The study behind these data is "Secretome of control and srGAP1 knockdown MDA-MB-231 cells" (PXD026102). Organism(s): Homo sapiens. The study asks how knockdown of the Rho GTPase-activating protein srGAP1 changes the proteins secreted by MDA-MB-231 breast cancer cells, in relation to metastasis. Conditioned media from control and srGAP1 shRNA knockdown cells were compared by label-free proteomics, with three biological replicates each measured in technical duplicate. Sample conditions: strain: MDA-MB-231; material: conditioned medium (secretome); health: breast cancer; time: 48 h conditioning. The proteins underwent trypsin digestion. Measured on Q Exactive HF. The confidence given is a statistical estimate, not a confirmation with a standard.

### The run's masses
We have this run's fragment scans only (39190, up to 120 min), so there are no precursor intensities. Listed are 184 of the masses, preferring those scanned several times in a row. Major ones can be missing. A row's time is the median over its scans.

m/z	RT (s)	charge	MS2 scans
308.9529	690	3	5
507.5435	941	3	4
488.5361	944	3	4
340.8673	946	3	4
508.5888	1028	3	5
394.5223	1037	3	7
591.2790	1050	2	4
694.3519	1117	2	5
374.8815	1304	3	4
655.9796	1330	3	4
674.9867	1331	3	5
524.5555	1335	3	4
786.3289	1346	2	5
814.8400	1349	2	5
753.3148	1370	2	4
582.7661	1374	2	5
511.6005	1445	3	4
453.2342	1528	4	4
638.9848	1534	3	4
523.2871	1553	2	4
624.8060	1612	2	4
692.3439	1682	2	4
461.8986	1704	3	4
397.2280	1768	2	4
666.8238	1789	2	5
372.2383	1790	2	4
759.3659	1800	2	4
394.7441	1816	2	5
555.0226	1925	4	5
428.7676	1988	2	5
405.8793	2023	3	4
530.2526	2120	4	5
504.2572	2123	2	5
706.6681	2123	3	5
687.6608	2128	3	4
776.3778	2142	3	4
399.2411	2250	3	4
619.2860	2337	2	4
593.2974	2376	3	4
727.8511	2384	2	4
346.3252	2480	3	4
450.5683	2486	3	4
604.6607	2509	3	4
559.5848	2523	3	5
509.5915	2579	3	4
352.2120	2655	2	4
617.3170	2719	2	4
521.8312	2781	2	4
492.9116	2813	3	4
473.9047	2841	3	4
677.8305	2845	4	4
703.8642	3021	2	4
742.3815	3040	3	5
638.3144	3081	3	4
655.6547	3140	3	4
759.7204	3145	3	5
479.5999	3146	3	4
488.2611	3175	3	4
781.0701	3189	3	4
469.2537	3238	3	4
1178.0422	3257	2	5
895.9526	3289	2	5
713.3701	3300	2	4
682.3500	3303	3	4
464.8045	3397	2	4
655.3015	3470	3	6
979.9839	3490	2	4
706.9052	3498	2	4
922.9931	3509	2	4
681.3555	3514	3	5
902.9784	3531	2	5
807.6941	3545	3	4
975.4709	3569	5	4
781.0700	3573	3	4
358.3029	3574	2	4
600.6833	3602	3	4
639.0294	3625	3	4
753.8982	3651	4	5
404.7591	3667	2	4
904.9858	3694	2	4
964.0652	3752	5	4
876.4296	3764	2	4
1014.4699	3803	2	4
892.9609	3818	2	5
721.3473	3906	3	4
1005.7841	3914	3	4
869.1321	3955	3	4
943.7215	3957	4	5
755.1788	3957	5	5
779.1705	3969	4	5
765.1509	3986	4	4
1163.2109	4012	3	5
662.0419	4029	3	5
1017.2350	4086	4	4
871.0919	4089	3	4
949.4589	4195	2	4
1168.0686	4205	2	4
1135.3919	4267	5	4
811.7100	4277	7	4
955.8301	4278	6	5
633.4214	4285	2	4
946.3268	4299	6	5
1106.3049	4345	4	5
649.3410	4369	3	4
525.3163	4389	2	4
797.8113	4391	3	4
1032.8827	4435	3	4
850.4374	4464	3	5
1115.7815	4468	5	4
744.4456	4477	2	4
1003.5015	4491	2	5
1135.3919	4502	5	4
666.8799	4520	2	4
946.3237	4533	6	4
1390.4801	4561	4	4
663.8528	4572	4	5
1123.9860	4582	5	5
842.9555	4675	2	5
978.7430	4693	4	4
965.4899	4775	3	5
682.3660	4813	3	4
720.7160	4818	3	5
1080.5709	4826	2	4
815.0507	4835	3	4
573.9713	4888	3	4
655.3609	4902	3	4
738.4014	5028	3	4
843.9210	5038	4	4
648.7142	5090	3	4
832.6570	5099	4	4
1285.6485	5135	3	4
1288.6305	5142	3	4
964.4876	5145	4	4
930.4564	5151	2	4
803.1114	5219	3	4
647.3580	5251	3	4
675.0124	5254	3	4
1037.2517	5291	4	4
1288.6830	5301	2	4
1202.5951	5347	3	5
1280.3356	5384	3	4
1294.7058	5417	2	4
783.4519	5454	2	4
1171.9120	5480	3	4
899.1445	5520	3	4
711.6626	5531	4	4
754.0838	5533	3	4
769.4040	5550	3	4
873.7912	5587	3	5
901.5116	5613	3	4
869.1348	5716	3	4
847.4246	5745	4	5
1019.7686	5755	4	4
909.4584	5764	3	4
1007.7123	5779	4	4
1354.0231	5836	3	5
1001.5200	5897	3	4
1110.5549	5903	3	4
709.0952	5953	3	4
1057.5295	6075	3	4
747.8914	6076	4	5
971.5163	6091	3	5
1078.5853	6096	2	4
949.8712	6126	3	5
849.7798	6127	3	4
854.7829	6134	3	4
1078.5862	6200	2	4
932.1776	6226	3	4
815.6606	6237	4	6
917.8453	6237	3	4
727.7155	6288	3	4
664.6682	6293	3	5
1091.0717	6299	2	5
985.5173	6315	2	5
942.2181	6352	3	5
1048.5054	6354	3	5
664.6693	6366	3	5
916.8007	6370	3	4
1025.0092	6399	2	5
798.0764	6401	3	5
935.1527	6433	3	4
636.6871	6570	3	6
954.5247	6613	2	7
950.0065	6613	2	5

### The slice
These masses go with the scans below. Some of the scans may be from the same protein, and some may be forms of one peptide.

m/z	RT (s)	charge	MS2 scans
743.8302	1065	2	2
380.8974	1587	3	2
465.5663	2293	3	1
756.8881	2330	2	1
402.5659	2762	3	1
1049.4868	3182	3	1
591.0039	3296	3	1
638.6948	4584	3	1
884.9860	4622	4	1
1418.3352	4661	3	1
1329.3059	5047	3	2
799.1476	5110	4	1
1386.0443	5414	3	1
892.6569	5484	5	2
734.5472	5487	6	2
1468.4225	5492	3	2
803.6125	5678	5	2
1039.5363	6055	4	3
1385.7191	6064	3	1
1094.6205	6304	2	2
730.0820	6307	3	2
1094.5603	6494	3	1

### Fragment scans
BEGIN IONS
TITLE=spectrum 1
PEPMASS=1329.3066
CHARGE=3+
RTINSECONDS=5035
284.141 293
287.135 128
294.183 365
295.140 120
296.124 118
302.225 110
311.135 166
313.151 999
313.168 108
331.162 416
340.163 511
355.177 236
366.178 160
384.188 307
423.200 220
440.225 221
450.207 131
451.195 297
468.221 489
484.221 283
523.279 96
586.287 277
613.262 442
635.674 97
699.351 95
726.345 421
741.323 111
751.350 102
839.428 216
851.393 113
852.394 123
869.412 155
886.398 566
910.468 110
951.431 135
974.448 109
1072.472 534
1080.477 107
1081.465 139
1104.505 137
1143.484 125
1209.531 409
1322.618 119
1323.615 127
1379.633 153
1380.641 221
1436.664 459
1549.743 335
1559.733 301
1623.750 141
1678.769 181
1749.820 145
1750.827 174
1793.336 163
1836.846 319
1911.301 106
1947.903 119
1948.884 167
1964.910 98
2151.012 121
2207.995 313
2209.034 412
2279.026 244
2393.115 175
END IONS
Proposed sequence: TQTAPGGQGAPWAEELLAGWQSAELGGLHWGQDYEFK
Confidence in the match: 0.99
Could also be: none
Source protein: Roundabout homolog 4 (ROBO4, Q8WZ75)
Peaks accounted for: 294.183 is y2; 586.287 is y4; 886.398 is y7; 1072.472 is y8; 1209.531 is y9; 1322.618 is y10; 1379.633 is y11; 1436.664 is y12; 1549.743 is y13; 1678.769 is y14; 1749.820 is y15; 1836.846 is y16; 1964.910 is y17; 2151.012 is y18; 2207.995 is y19; 1104.505 is y19^2; 2279.026 is y20; 331.162 is b3; 869.412 is b10; 1947.903 is y17-NH3; 974.448 is y17-NH3^2; 313.151 is b3-H2O; 384.188 is b4-H2O; 851.393 is b10-H2O; 852.394 is b10-NH3; 1323.615 is precursor-NH3^3; 284.141 is PW internal; 287.135 is QSA internal; 340.163 is PGGQ internal; 355.177 is APW internal; 468.221 is PGGQGA internal; 484.221 is PWAE internal; 613.262 is PWAEE internal; 726.345 is PWAEEL internal; 1380.641 is y11 13C; 1750.827 is y15 13C

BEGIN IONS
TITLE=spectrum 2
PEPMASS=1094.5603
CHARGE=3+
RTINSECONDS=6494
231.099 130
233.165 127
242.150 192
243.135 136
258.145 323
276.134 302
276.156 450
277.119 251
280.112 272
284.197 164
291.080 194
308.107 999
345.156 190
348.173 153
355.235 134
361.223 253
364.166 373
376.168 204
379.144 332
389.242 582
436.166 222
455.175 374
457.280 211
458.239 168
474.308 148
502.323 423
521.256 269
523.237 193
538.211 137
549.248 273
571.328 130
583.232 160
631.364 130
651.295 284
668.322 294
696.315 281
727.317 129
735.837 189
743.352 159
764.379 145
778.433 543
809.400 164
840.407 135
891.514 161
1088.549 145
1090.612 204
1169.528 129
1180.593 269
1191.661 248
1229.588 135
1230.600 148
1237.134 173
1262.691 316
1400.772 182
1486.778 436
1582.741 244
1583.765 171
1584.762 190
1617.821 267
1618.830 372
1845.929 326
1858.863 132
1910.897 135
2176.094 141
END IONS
Proposed sequence: FC[Carbamidomethyl]FAGLLIGQTEVDIMSHATQAIFEILEK
Confidence in the match: 0.99
Could also be: none
Source protein: Bifunctional phosphoribosylaminoimidazole carboxylase/phosphoribosylaminoimidazole succinocarboxamide synthetase (PAICS, P22234)
Peaks accounted for: 276.156 is y2; 389.242 is y3; 502.323 is y4; 631.364 is y5; 778.433 is y6; 891.514 is y7; 1090.612 is y9; 1191.661 is y10; 1262.691 is y11; 1486.778 is y13; 1617.821 is y14; 1845.929 is y16; 1180.593 is y21^2; 1237.134 is y22^2; 308.107 is b2; 455.175 is b3; 583.232 is b5; 696.315 is b6; 809.400 is b7; 258.145 is y2-H2O; 280.112 is a2; 668.322 is a6; 1088.549 is precursor-H2O^3; 231.099 is TE internal; 242.150 is AGL internal; 243.135 is EI internal; 276.134 is FAG internal; 277.119 is FE internal; 284.197 is GLL internal; 355.235 is AGLL internal; 379.144 is C[Carbamidomethyl]FA internal; 436.166 is C[Carbamidomethyl]FAG internal; 1618.830 is y14 13C

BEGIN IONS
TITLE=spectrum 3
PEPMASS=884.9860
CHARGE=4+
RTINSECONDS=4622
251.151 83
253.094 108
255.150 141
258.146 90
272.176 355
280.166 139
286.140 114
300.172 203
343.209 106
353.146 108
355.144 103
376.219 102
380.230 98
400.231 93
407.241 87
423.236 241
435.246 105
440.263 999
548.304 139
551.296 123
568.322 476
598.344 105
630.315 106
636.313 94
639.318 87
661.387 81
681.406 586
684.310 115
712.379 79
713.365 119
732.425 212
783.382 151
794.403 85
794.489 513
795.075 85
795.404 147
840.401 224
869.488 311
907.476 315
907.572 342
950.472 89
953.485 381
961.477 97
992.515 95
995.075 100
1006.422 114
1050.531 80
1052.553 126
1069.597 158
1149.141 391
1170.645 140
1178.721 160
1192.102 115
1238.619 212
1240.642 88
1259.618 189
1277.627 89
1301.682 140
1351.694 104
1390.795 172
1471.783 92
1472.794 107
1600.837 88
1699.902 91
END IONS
Proposed sequence: WLLN[Deamidated]GQPLSMVPPDPHHLLPDGTLLLLQPPAR
Confidence in the match: 0.75
Could also be: none
Source protein: Roundabout homolog 4 (ROBO4, Q8WZ75), if the peptide is right
Peaks accounted for: 343.209 is y3; 440.263 is y4; 568.322 is y5; 681.406 is y6; 794.489 is y7; 907.572 is y8; 1178.721 is y11; 1390.795 is y13; 1149.141 is y21^2; 300.172 is b2; 713.365 is b6; 1240.642 is b11; 423.236 is y4-NH3; 551.296 is y5-NH3; 992.515 is b9-H2O; 272.176 is a2; 251.151 is HL internal; 286.140 is LN[Deamidated]G internal; 598.344 is PHHLL internal

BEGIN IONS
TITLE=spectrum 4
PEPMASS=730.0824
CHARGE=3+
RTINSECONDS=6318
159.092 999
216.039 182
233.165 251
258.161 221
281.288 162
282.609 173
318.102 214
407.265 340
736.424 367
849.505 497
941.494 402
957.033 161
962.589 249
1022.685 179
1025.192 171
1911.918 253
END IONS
Proposed sequence: LSIQTDSPVWVILSEIFLK
Confidence in the match: 0.90
Could also be: none
Source protein: Alpha-1,3-mannosyl-glycoprotein 4-beta-N-acetylglucosaminyltransferase B (MGAT4B, Q9UQ53)
Peaks accounted for: 407.265 is y3; 736.424 is y6; 849.505 is y7; 962.589 is y8; 941.494 is b9; 159.092 is imm. W

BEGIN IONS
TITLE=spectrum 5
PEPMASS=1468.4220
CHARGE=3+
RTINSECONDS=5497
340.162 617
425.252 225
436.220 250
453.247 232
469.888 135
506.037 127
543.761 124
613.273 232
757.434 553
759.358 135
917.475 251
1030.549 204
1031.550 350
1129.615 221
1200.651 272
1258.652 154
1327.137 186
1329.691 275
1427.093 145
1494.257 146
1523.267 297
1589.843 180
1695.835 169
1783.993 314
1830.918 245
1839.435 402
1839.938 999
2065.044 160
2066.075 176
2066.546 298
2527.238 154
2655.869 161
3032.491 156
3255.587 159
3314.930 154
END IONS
Proposed sequence: LC[Carbamidomethyl]PGGQLPFLLYGTEVHTDTNKIEEFLEAVLC[Carbamidomethyl]PPRYPK via the M+1 peak
Confidence in the match: 0.35
Could also be: LC[Carbamidomethyl]PGGQLPFLLYGTEVHTDTN[Deamidated]KIEEFLEAVLC[Carbamidomethyl]PPRYPK (confidence 0.25)
The extra dalton could be deamidation or an isotope peak.
Source protein: Chloride intracellular channel protein 1 (CLIC1, O00299), if the peptide is right
Peaks accounted for, assuming the first: 757.434 is y6; 1030.549 is y8; 1129.615 is y9; 1200.651 is y10; 1329.691 is y11; 1589.843 is y13; 2065.044 is y36^2; 613.273 is b6; 1830.918 is y15-NH3; 3255.587 is b29-H2O; 340.162 is PGGQ internal; 453.247 is PGGQL internal; 1031.550 is y8 13C

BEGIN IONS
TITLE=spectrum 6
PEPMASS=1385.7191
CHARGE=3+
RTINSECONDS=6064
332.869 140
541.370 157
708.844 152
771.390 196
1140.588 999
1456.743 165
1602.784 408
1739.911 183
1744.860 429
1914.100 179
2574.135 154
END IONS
Proposed sequence: IGELLDQASVTREEVVSELGNGIAAFESVPTAIYC[Carbamidomethyl]FLR via the M+1 peak
Confidence in the match: 0.50
Could also be: IGELLDQASVTREEVVSELGN[Deamidated]GIAAFESVPTAIYC[Carbamidomethyl]FLR (confidence 0.10)
The extra dalton could be deamidation or an isotope peak.
Source protein: ADP-ribosylhydrolase ARH3 (ADPRS, Q9NX46), if the peptide is right
Peaks accounted for, assuming the first: 1140.588 is y9; 1602.784 is y13; 1744.860 is y15; 771.390 is b14^2; 1739.911 is b16

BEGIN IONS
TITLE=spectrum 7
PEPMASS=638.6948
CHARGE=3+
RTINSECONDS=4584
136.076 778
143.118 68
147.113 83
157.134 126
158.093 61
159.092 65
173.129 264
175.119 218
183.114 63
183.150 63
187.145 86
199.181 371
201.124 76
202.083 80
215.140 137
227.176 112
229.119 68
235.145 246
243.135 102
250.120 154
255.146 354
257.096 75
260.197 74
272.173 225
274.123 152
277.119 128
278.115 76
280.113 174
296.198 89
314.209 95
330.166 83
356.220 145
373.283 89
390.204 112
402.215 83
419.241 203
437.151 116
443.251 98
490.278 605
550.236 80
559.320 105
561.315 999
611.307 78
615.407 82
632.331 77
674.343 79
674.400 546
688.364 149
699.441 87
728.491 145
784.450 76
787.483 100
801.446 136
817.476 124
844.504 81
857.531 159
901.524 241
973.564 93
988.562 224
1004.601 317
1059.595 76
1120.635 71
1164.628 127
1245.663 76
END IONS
Proposed sequence: LLSLELDAASGGLLAAFPR
Confidence in the match: 0.99
Could also be: none
Source protein: Semaphorin-6B (SEMA6B, Q9H3T3)
Peaks accounted for: 175.119 is y1; 272.173 is y2; 419.241 is y3; 490.278 is y4; 561.315 is y5; 674.400 is y6; 787.483 is y7; 844.504 is y8; 901.524 is y9; 988.562 is y10; 1059.595 is y11; 1245.663 is y13; 227.176 is b2; 314.209 is b3; 784.450 is b7; 158.093 is y1-NH3; 255.146 is y2-NH3; 402.215 is y3-NH3; 296.198 is b3-H2O; 199.181 is a2; 173.129 is LS-CO internal; 183.114 is LS-H2O internal; 201.124 is LS internal; 202.083 is SGG internal; 215.140 is LE-CO internal; 229.119 is LD internal; 243.135 is LE internal; 330.166 is SLE internal; 356.220 is LEL internal; 443.251 is LSLE internal

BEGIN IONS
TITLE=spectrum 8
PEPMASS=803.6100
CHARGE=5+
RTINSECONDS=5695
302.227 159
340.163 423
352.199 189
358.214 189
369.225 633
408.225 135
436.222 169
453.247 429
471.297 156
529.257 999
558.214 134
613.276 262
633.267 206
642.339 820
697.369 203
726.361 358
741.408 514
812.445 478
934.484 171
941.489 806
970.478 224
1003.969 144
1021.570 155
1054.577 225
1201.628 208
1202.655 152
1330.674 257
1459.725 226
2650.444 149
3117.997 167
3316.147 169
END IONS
Proposed sequence: LC[Carbamidomethyl]PGGQLPFLLYGTEVHTDTNKIEEFLEAVLC[Carbamidomethyl]PPR
Confidence in the match: 0.90
Could also be: none
Source protein: Chloride intracellular channel protein 1 (CLIC1, O00299)
Peaks accounted for: 369.225 is y3; 529.257 is y4; 642.339 is y5; 741.408 is y6; 812.445 is y7; 941.489 is y8; 1054.577 is y9; 1330.674 is y11; 1459.725 is y12; 613.276 is b6; 726.361 is b7; 970.478 is b9; 352.199 is y3-NH3; 340.163 is PGGQ internal; 358.214 is LPF internal; 453.247 is PGGQL internal; 471.297 is LPFL internal

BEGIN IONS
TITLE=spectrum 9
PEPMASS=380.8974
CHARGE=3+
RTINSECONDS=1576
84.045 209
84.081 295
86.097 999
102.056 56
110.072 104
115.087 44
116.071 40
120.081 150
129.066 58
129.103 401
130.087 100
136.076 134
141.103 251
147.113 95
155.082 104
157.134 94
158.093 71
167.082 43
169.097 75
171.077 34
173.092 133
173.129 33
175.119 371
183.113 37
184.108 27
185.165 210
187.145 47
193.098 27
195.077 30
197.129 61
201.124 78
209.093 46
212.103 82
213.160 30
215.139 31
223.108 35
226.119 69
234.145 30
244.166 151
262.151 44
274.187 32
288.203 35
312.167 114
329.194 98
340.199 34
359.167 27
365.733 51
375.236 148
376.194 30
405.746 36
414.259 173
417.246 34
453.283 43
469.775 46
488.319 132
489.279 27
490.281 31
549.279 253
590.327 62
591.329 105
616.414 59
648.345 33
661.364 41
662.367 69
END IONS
Proposed sequence: IAEPNKLTVR
Confidence in the match: 0.99
Could also be: none
Source protein: Sushi repeat-containing protein SRPX (SRPX, P78539)
Peaks accounted for: 175.119 is y1; 274.187 is y2; 375.236 is y3; 488.319 is y4; 616.414 is y5; 365.733 is y6^2; 414.259 is y7^2; 158.093 is y1-NH3; 405.746 is y7-NH3^2; 469.775 is y8-H2O^2; 157.134 is a2; 340.199 is PNK internal; 453.283 is PNKL internal; 84.045 is imm. E-H2O; 84.081 is imm. K-NH3; 86.097 is imm. L/I; 102.056 is imm. E

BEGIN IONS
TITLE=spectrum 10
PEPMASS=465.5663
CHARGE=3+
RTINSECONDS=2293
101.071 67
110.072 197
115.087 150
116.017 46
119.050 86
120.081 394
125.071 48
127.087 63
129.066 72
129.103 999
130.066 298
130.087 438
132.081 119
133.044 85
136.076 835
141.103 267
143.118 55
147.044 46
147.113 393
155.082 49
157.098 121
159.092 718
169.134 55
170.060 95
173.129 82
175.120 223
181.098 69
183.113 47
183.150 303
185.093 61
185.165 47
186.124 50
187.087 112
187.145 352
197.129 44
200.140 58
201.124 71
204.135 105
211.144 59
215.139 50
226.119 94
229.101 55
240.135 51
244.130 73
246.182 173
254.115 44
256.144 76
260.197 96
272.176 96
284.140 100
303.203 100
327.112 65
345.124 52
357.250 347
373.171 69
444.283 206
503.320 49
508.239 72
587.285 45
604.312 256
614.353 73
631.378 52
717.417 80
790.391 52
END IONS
Proposed sequence: YKDTPWC[Carbamidomethyl]SPIK
Confidence in the match: 0.99
Could also be: none
Source protein: Sushi repeat-containing protein SRPX (SRPX, P78539)
Peaks accounted for: 147.113 is y1; 260.197 is y2; 357.250 is y3; 444.283 is y4; 604.312 is y5; 790.391 is y6; 508.239 is b4; 129.103 is y1-H2O; 130.087 is y1-NH3; 587.285 is b5-H2O; 327.112 is C[Carbamidomethyl]SP-H2O internal; 345.124 is C[Carbamidomethyl]SP internal; 133.044 is imm. C(cam); 136.076 is imm. Y; 159.092 is imm. W

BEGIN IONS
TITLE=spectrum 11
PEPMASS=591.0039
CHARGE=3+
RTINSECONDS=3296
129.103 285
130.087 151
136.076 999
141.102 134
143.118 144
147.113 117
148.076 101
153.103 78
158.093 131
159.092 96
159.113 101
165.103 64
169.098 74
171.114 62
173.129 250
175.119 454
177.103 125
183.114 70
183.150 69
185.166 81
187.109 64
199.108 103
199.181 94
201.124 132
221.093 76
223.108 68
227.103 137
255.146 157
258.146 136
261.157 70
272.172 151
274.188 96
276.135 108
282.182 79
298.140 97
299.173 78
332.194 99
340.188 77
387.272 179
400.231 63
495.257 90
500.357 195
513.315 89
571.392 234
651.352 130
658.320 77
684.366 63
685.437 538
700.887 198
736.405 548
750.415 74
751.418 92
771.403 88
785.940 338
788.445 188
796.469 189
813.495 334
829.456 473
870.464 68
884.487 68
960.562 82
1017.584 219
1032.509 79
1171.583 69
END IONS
Proposed sequence: LSVAVLREDFQIQPR
Confidence in the match: 0.99
Could also be: none
Source protein: Roundabout homolog 4 (ROBO4, Q8WZ75)
Peaks accounted for: 175.119 is y1; 272.172 is y2; 400.231 is y3; 513.315 is y4; 788.445 is y6; 1032.509 is y8; 651.352 is y10^2; 700.887 is y11^2; 736.405 is y12^2; 785.940 is y13^2; 829.456 is y14^2; 201.124 is b2; 750.415 is b13^2; 158.093 is y1-NH3; 255.146 is y2-NH3; 1171.583 is y9-NH3; 183.114 is b2-H2O; 282.182 is b3-H2O; 173.129 is a2; 258.146 is SVA internal

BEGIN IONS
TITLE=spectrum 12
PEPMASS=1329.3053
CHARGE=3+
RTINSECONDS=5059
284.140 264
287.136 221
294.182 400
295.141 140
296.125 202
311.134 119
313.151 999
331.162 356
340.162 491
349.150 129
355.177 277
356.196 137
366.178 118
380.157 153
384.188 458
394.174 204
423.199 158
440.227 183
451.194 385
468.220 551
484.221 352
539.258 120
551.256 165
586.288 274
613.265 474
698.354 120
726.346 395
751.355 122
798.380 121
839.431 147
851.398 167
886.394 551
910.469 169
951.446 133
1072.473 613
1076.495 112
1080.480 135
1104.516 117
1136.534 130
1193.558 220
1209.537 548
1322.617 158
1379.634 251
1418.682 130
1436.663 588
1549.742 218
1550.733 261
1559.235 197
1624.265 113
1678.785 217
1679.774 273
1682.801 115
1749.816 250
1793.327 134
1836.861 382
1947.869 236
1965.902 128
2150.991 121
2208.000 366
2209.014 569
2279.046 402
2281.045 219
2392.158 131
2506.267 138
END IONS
Same precursor as scan 1 and at about the same time. Recurring here: that scan's y13, y14, y15, y16, y18, y19, y19^2 and y20.
Proposed sequence: TQTAPGGQGAPWAEELLAGWQSAELGGLHWGQDYEFK
Confidence in the match: 0.99
Could also be: none
Source protein: Roundabout homolog 4 (ROBO4, Q8WZ75)
Peaks accounted for: 294.182 is y2; 586.288 is y4; 886.394 is y7; 1072.473 is y8; 1209.537 is y9; 1322.617 is y10; 1379.634 is y11; 1436.663 is y12; 1549.742 is y13; 1678.785 is y14; 1749.816 is y15; 1836.861 is y16; 2150.991 is y18; 2208.000 is y19; 1104.516 is y19^2; 2279.046 is y20; 2392.158 is y21; 1559.235 is y27^2; 331.162 is b3; 798.380 is b9; 1550.733 is b30^2; 1947.869 is y17-NH3; 313.151 is b3-H2O; 384.188 is b4-H2O; 851.398 is b10-H2O; 284.140 is PW internal; 287.136 is QSA internal; 340.162 is PGGQ internal; 355.177 is APW internal; 468.220 is PGGQGA internal; 484.221 is PWAE internal; 613.265 is PWAEE internal; 726.346 is PWAEEL internal; 2209.014 is y19 13C

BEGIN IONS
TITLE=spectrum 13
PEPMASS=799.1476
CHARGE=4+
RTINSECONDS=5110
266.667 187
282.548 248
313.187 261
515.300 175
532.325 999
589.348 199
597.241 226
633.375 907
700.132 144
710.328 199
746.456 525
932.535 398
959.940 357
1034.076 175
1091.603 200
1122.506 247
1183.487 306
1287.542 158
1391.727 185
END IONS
Proposed sequence: LC[Carbamidomethyl]AHLDC[Carbamidomethyl]TPDIWALHNWSAWLTPFLR
Confidence in the match: 0.60
Could also be: none
Source protein: Acyl-coenzyme A diphosphatase NUDT19 (NUDT19, A8MXV4), if the peptide is right
Peaks accounted for: 532.325 is y4; 266.667 is y4^2; 633.375 is y5; 746.456 is y6; 932.535 is y7; 710.328 is b6; 1183.487 is b10; 515.300 is y4-NH3; 1122.506 is b19-H2O^2

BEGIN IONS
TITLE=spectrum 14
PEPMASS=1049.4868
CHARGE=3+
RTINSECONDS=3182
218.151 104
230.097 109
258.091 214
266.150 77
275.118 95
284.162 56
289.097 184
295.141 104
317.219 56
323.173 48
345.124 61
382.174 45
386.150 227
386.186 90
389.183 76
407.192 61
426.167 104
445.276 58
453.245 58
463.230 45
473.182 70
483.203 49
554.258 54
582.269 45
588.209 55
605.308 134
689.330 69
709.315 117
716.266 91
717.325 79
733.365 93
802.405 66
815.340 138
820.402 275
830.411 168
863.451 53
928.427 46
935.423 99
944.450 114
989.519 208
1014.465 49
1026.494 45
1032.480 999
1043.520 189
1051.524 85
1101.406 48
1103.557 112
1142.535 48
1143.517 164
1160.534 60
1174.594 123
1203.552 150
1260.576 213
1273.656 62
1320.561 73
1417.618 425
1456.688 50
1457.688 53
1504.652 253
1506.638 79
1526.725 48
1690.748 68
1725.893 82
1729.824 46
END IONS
Proposed sequence: KYDFYINVC[Carbamidomethyl]GPVSVSPC[Carbamidomethyl]QPDSGAC[Carbamidomethyl]QVAK
Confidence in the match: 0.99
Could also be: none
Source protein: Cation-independent mannose-6-phosphate receptor (IGF2R, P11717)
Peaks accounted for: 218.151 is y2; 317.219 is y3; 445.276 is y4; 605.308 is y5; 733.365 is y7; 820.402 is y8; 935.423 is y9; 1032.480 is y10; 1160.534 is y11; 1320.561 is y12; 1417.618 is y13; 709.315 is y13^2; 1504.652 is y14; 1690.748 is y16; 407.192 is b3; 554.258 is b4; 717.325 is b5; 830.411 is b6; 944.450 is b7; 1043.520 is b8; 1203.552 is b9; 1260.576 is b10; 1456.688 is b12; 1729.824 is b15; 1014.465 is y10-H2O; 1142.535 is y11-H2O; 1143.517 is y11-NH3; 389.183 is b3-H2O; 1026.494 is b8-NH3; 689.330 is a5; 230.097 is PC[Carbamidomethyl]-CO internal; 258.091 is PC[Carbamidomethyl] internal; 266.150 is PVS-H2O internal; 284.162 is PVS internal; 289.097 is C[Carbamidomethyl]Q internal; 345.124 is SPC[Carbamidomethyl] internal; 386.150 is PC[Carbamidomethyl]Q internal; 426.167 is YDF internal; 473.182 is SPC[Carbamidomethyl]Q internal; 483.203 is PC[Carbamidomethyl]QP internal; 588.209 is PDSGAC[Carbamidomethyl] internal; 1457.688 is b12 13C

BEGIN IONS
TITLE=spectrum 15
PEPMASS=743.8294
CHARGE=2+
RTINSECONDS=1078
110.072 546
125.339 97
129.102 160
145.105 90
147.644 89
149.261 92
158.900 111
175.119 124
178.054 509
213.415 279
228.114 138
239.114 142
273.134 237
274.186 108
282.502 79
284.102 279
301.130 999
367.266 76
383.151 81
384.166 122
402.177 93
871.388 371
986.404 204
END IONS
Proposed sequence: none found

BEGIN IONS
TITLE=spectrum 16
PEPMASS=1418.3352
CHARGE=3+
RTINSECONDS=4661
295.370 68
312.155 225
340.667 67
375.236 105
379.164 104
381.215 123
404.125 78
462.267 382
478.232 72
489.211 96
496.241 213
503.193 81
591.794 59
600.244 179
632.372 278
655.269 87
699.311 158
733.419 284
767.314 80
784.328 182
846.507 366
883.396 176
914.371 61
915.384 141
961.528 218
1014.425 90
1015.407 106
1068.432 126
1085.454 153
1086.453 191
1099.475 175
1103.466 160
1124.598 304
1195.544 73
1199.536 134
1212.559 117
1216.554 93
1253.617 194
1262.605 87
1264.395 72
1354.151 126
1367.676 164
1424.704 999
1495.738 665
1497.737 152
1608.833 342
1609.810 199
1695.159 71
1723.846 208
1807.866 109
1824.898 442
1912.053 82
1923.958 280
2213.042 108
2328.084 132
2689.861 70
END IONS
Proposed sequence: NTYFEFETALAC[Carbamidomethyl]VPSPVDC[Carbamidomethyl]QVTDLAGNEYDLTGLSTVR
Confidence in the match: 0.99
Could also be: none
Source protein: Cation-independent mannose-6-phosphate receptor (IGF2R, P11717)
Peaks accounted for: 375.236 is y3; 462.267 is y4; 632.372 is y6; 733.419 is y7; 846.507 is y8; 961.528 is y9; 1124.598 is y10; 1253.617 is y11; 1367.676 is y12; 1424.704 is y13; 1495.738 is y14; 1608.833 is y15; 1723.846 is y16; 1824.898 is y17; 1923.958 is y18; 1354.151 is y25^2; 379.164 is b3; 655.269 is b5; 1103.466 is b9; 1216.554 is b10; 1807.866 is y17-NH3; 784.328 is b6-H2O; 914.371 is b7-NH3; 1014.425 is b8-H2O; 1015.407 is b8-NH3; 1085.454 is b9-H2O; 1086.453 is b9-NH3; 1199.536 is b10-NH3; 312.155 is PVD internal; 381.215 is VPSP internal; 404.125 is DC[Carbamidomethyl]Q internal; 489.211 is C[Carbamidomethyl]QVT internal; 496.241 is PSPVD internal; 503.193 is VDC[Carbamidomethyl]Q internal; 600.244 is PVDC[Carbamidomethyl]Q internal; 699.311 is PVDC[Carbamidomethyl]QV internal

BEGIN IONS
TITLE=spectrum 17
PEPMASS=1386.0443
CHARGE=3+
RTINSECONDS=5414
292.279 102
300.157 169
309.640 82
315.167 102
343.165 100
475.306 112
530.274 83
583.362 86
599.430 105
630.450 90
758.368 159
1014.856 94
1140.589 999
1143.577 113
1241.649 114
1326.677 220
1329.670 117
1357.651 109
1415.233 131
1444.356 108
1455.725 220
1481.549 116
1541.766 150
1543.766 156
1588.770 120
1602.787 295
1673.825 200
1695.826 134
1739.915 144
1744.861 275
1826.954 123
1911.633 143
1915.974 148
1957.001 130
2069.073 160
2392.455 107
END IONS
Proposed sequence: IGELLDQASVTREEVVSELGN[Deamidated]GIAAFESVPTAIYC[Carbamidomethyl]FLR via the M+1 peak
Confidence in the match: 0.80
Could also be: IGELLDQASVTREEVVSELGNGIAAFESVPTAIYC[Carbamidomethyl]FLR via the M+2 peak (confidence 0.10)
The extra dalton could be deamidation or an isotope peak.
Source protein: ADP-ribosylhydrolase ARH3 (ADPRS, Q9NX46)
Peaks accounted for, assuming the first: 758.368 is y5; 1140.589 is y9; 1326.677 is y11; 1455.725 is y12; 1602.787 is y13; 1673.825 is y14; 1744.861 is y15; 300.157 is b3; 1541.766 is b14; 1739.915 is b16; 1826.954 is b17; 2069.073 is b19; 1241.649 is b24^2; 1415.233 is b27^2

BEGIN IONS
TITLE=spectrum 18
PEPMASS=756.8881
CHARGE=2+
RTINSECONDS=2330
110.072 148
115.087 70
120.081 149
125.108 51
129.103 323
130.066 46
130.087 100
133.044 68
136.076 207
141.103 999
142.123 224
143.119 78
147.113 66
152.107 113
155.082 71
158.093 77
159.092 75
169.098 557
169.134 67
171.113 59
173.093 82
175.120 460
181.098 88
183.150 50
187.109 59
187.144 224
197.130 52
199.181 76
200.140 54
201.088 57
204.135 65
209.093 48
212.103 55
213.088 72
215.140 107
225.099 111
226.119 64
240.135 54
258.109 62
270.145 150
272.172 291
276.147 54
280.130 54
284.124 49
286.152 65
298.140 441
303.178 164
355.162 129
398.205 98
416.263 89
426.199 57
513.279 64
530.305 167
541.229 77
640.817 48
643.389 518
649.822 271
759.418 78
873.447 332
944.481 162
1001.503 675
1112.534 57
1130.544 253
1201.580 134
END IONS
Proposed sequence: LTPAEGADDLNIQR
Confidence in the match: 0.99
Could also be: none
Source protein: Semaphorin-6B (SEMA6B, Q9H3T3)
Peaks accounted for: 175.120 is y1; 303.178 is y2; 416.263 is y3; 530.305 is y4; 643.389 is y5; 873.447 is y7; 944.481 is y8; 1001.503 is y9; 1130.544 is y10; 1201.580 is y11; 649.822 is y12^2; 215.140 is b2; 158.093 is y1-NH3; 286.152 is y2-NH3; 513.279 is y4-NH3; 1112.534 is y10-H2O; 640.817 is y12-H2O^2; 197.130 is b2-H2O; 187.144 is a2; 258.109 is AEG internal; 270.145 is TPA internal; 280.130 is PAE-H2O internal; 298.140 is PAE internal; 355.162 is PAEG internal; 426.199 is PAEGA internal; 541.229 is PAEGAD internal

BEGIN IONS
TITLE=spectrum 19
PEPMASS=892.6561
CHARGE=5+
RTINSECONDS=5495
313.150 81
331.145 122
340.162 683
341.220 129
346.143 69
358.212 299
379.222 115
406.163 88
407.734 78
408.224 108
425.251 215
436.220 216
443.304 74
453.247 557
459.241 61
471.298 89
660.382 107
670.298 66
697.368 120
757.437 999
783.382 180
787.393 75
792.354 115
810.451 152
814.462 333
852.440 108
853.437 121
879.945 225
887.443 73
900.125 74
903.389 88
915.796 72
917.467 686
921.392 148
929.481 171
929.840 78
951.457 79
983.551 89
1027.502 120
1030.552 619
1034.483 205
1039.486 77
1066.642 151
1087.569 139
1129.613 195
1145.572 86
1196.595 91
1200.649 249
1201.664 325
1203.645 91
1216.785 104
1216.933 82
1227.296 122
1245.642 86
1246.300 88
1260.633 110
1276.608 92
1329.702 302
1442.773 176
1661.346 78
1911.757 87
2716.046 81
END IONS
Proposed sequence: [Carbamidomethyl]-LC[Carbamidomethyl]PGGQLPFLLYGTEVHTDTNKIEEFLEAVLC[Carbamidomethyl]PPRYPK
Confidence in the match: 0.40
Could also be: none
Source protein: Chloride intracellular channel protein 1 (CLIC1, O00299), if the peptide is right
Peaks accounted for: 660.382 is y5; 757.437 is y6; 379.222 is y6^2; 917.467 is y7; 459.241 is y7^2; 1030.552 is y8; 1129.613 is y9; 1200.649 is y10; 1329.702 is y11; 1442.773 is y12; 1260.633 is y21^2; 331.145 is b2; 670.298 is b6; 783.382 is b7; 1027.502 is b9; 340.162 is PGGQ internal; 358.212 is LPF internal; 406.163 is EEF internal; 453.247 is PGGQL internal; 471.298 is LPFL internal

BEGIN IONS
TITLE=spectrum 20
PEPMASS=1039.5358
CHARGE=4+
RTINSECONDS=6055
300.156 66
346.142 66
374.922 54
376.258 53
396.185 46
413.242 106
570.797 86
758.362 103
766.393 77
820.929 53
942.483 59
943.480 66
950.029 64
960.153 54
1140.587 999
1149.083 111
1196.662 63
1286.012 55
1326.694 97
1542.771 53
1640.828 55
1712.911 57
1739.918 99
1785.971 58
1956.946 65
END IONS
Proposed sequence: IGELLDQASVTREEVVSELGNGIAAFESVPTAIYC[Carbamidomethyl]FLR via the M+1 peak
Confidence in the match: 0.40
Could also be: IGELLDQASVTREEVVSELGN[Deamidated]GIAAFESVPTAIYC[Carbamidomethyl]FLR (confidence 0.20)
The extra dalton could be deamidation or an isotope peak.
Source protein: ADP-ribosylhydrolase ARH3 (ADPRS, Q9NX46), if the peptide is right
Peaks accounted for, assuming the first: 758.362 is y5; 942.483 is y7; 1140.587 is y9; 570.797 is y9^2; 1326.694 is y11; 300.156 is b3; 413.242 is b4; 820.929 is b15^2; 1739.918 is b16; 1149.083 is b22^2; 943.480 is y7 13C

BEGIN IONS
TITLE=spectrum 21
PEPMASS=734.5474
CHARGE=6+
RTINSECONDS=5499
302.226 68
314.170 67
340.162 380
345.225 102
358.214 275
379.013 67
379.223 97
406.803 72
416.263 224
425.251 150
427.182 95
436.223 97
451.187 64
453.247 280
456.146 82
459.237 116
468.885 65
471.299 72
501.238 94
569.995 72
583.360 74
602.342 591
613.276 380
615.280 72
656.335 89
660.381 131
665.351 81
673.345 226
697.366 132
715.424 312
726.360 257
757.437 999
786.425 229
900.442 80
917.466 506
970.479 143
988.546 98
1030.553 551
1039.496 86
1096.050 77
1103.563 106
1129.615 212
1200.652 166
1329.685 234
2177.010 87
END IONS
Compared with scan 8, this peptide measures about 388.23 Da heavier. Recurring here: that scan's b6, b7 and b9. Shifted by that mass: scan 8's y3 to 757.437 (y6 here), y4 to 917.466 (y7 here), y5 to 1030.553 (y8 here), y6 to 1129.615 (y9 here), y7 to 1200.652 (y10 here).
Proposed sequence: LC[Carbamidomethyl]PGGQLPFLLYGTEVHTDTNKIEEFLEAVLC[Carbamidomethyl]PPRYPK
Confidence in the match: 0.90
Could also be: none
Source protein: Chloride intracellular channel protein 1 (CLIC1, O00299)
Peaks accounted for: 660.381 is y5; 757.437 is y6; 379.223 is y6^2; 917.466 is y7; 459.237 is y7^2; 1030.553 is y8; 1129.615 is y9; 1200.652 is y10; 1329.685 is y11; 665.351 is y11^2; 613.276 is b6; 726.360 is b7; 970.479 is b9; 900.442 is y7-NH3; 786.425 is y13-H2O^2; 314.170 is LEA internal; 340.162 is PGGQ internal; 358.214 is LPF internal; 453.247 is PGGQL internal; 471.299 is LPFL internal
Probably mixed in: LPVMTMIPDVDC[Carbamidomethyl]LLWAIGR (3+), giving 345.225 is y3; 416.263 is y4; 602.342 is y5; 673.345 is b6; 715.424 is y6; 1103.563 is y9

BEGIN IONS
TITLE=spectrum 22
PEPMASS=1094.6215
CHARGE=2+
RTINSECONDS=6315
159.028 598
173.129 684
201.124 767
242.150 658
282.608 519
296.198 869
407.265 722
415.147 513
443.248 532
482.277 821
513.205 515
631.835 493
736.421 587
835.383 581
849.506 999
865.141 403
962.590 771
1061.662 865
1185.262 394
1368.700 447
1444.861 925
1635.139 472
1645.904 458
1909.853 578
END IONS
Same neutral mass as scan 4, in a different charge state and at about the same time. Shared peaks include scan 4's y3, y6, y7 and y8.
Proposed sequence: LSIQTDSPVWVILSEIFLK
Confidence in the match: 0.90
Could also be: none
Source protein: Alpha-1,3-mannosyl-glycoprotein 4-beta-N-acetylglucosaminyltransferase B (MGAT4B, Q9UQ53)
Peaks accounted for: 407.265 is y3; 736.421 is y6; 849.506 is y7; 962.590 is y8; 1061.662 is y9; 1645.904 is y14; 201.124 is b2; 296.198 is b3-H2O; 173.129 is a2; 242.150 is IQ internal; 443.248 is ILSE internal; 482.277 is PVWV internal

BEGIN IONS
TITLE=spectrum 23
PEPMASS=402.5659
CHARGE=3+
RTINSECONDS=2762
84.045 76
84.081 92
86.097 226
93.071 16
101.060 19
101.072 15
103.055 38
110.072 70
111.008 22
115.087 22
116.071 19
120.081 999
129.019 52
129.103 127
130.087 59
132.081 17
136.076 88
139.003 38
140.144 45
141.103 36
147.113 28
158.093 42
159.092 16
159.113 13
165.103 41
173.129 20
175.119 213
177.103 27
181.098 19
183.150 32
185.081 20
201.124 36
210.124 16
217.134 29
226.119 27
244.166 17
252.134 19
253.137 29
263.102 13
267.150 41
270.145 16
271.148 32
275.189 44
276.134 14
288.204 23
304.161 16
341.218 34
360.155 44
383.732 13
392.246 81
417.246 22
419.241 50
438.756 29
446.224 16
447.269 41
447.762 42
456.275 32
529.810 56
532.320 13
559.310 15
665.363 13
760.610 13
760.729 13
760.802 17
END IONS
Proposed sequence: FFQPLRLER
Confidence in the match: 0.99
Could also be: none
Source protein: Alpha-1,3-mannosyl-glycoprotein 4-beta-N-acetylglucosaminyltransferase B (MGAT4B, Q9UQ53)
Peaks accounted for: 175.119 is y1; 304.161 is y2; 417.246 is y3; 392.246 is y6^2; 456.275 is y7^2; 529.810 is y8^2; 158.093 is y1-NH3; 383.732 is y6-NH3^2; 447.269 is y7-H2O^2; 447.762 is y7-NH3^2; 267.150 is a2; 226.119 is QP internal; 276.134 is FQ internal; 84.045 is imm. E-H2O; 86.097 is imm. L/I; 101.072 is imm. Q; 120.081 is imm. F

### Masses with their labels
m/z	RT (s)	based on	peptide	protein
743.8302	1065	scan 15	no label	-
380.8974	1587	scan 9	IAEPNKLTVR	SRPX
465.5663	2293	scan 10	YKDTPWC[Carbamidomethyl]SPIK	SRPX
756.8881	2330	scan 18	LTPAEGADDLNIQR	SEMA6B
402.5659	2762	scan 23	FFQPLRLER	MGAT4B
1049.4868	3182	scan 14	KYDFYINVC[Carbamidomethyl]GPVSVSPC[Carbamidomethyl]QPDSGAC[Carbamidomethyl]QVAK	IGF2R
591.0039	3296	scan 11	LSVAVLREDFQIQPR	ROBO4
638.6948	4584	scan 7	LLSLELDAASGGLLAAFPR	SEMA6B
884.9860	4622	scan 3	WLLN[Deamidated]GQPLSMVPPDPHHLLPDGTLLLLQPPAR (uncertain)	ROBO4, if the peptide is right
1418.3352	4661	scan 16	NTYFEFETALAC[Carbamidomethyl]VPSPVDC[Carbamidomethyl]QVTDLAGNEYDLTGLSTVR	IGF2R
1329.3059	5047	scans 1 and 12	TQTAPGGQGAPWAEELLAGWQSAELGGLHWGQDYEFK	ROBO4
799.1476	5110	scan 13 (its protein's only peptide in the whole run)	LC[Carbamidomethyl]AHLDC[Carbamidomethyl]TPDIWALHNWSAWLTPFLR (uncertain)	NUDT19, if the peptide is right (rests on one peptide)
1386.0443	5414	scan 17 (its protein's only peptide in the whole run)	IGELLDQASVTREEVVSELGN[Deamidated]GIAAFESVPTAIYC[Carbamidomethyl]FLR via the M+1 peak (uncertain)	ADPRS (rests on one peptide)
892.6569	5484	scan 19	[Carbamidomethyl]-LC[Carbamidomethyl]PGGQLPFLLYGTEVHTDTNKIEEFLEAVLC[Carbamidomethyl]PPRYPK (only a guess)	CLIC1, if the peptide is right
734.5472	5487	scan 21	LC[Carbamidomethyl]PGGQLPFLLYGTEVHTDTNKIEEFLEAVLC[Carbamidomethyl]PPRYPK	CLIC1
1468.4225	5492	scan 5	LC[Carbamidomethyl]PGGQLPFLLYGTEVHTDTNKIEEFLEAVLC[Carbamidomethyl]PPRYPK via the M+1 peak (only a guess)	CLIC1, if the peptide is right
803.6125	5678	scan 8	LC[Carbamidomethyl]PGGQLPFLLYGTEVHTDTNKIEEFLEAVLC[Carbamidomethyl]PPR	CLIC1
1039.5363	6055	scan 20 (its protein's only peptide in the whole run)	IGELLDQASVTREEVVSELGNGIAAFESVPTAIYC[Carbamidomethyl]FLR via the M+1 peak (only a guess)	ADPRS, if the peptide is right (rests on one peptide)
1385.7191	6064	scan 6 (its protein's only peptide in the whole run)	IGELLDQASVTREEVVSELGNGIAAFESVPTAIYC[Carbamidomethyl]FLR via the M+1 peak (only a guess)	ADPRS, if the peptide is right (rests on one peptide)
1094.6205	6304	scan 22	LSIQTDSPVWVILSEIFLK	MGAT4B
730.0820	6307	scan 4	LSIQTDSPVWVILSEIFLK	MGAT4B
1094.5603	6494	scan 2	FC[Carbamidomethyl]FAGLLIGQTEVDIMSHATQAIFEILEK	PAICS

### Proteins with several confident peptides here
- Scans 1, 11 and 12: 2 peptides of Roundabout homolog 4 (ROBO4, Q8WZ75). These scans cover residues 130-144 and 286-322 of its 1007 residues. Scan 3 may belong here too.
- Scans 4, 22 and 23: 2 peptides of Alpha-1,3-mannosyl-glycoprotein 4-beta-N-acetylglucosaminyltransferase B (MGAT4B, Q9UQ53). These scans cover residues 440-448 and 527-545 of its 548 residues.
- Scans 7 and 18: 2 peptides of Semaphorin-6B (SEMA6B, Q9H3T3). These scans cover residues 56-69 and 498-516 of its 888 residues.
- Scans 8 and 21: 2 peptides of Chloride intracellular channel protein 1 (CLIC1, O00299). These scans cover residues 58-95 of its 241 residues. Scans 5 and 19 may belong here too.
- Scans 9 and 10: 2 peptides of Sushi repeat-containing protein SRPX (SRPX, P78539). These scans cover residues 51-61 and 191-200 of its 464 residues.
- Scans 14 and 16: 2 peptides of Cation-independent mannose-6-phosphate receptor (IGF2R, P11717). These scans cover residues 656-683 and 1066-1103 of its 2491 residues.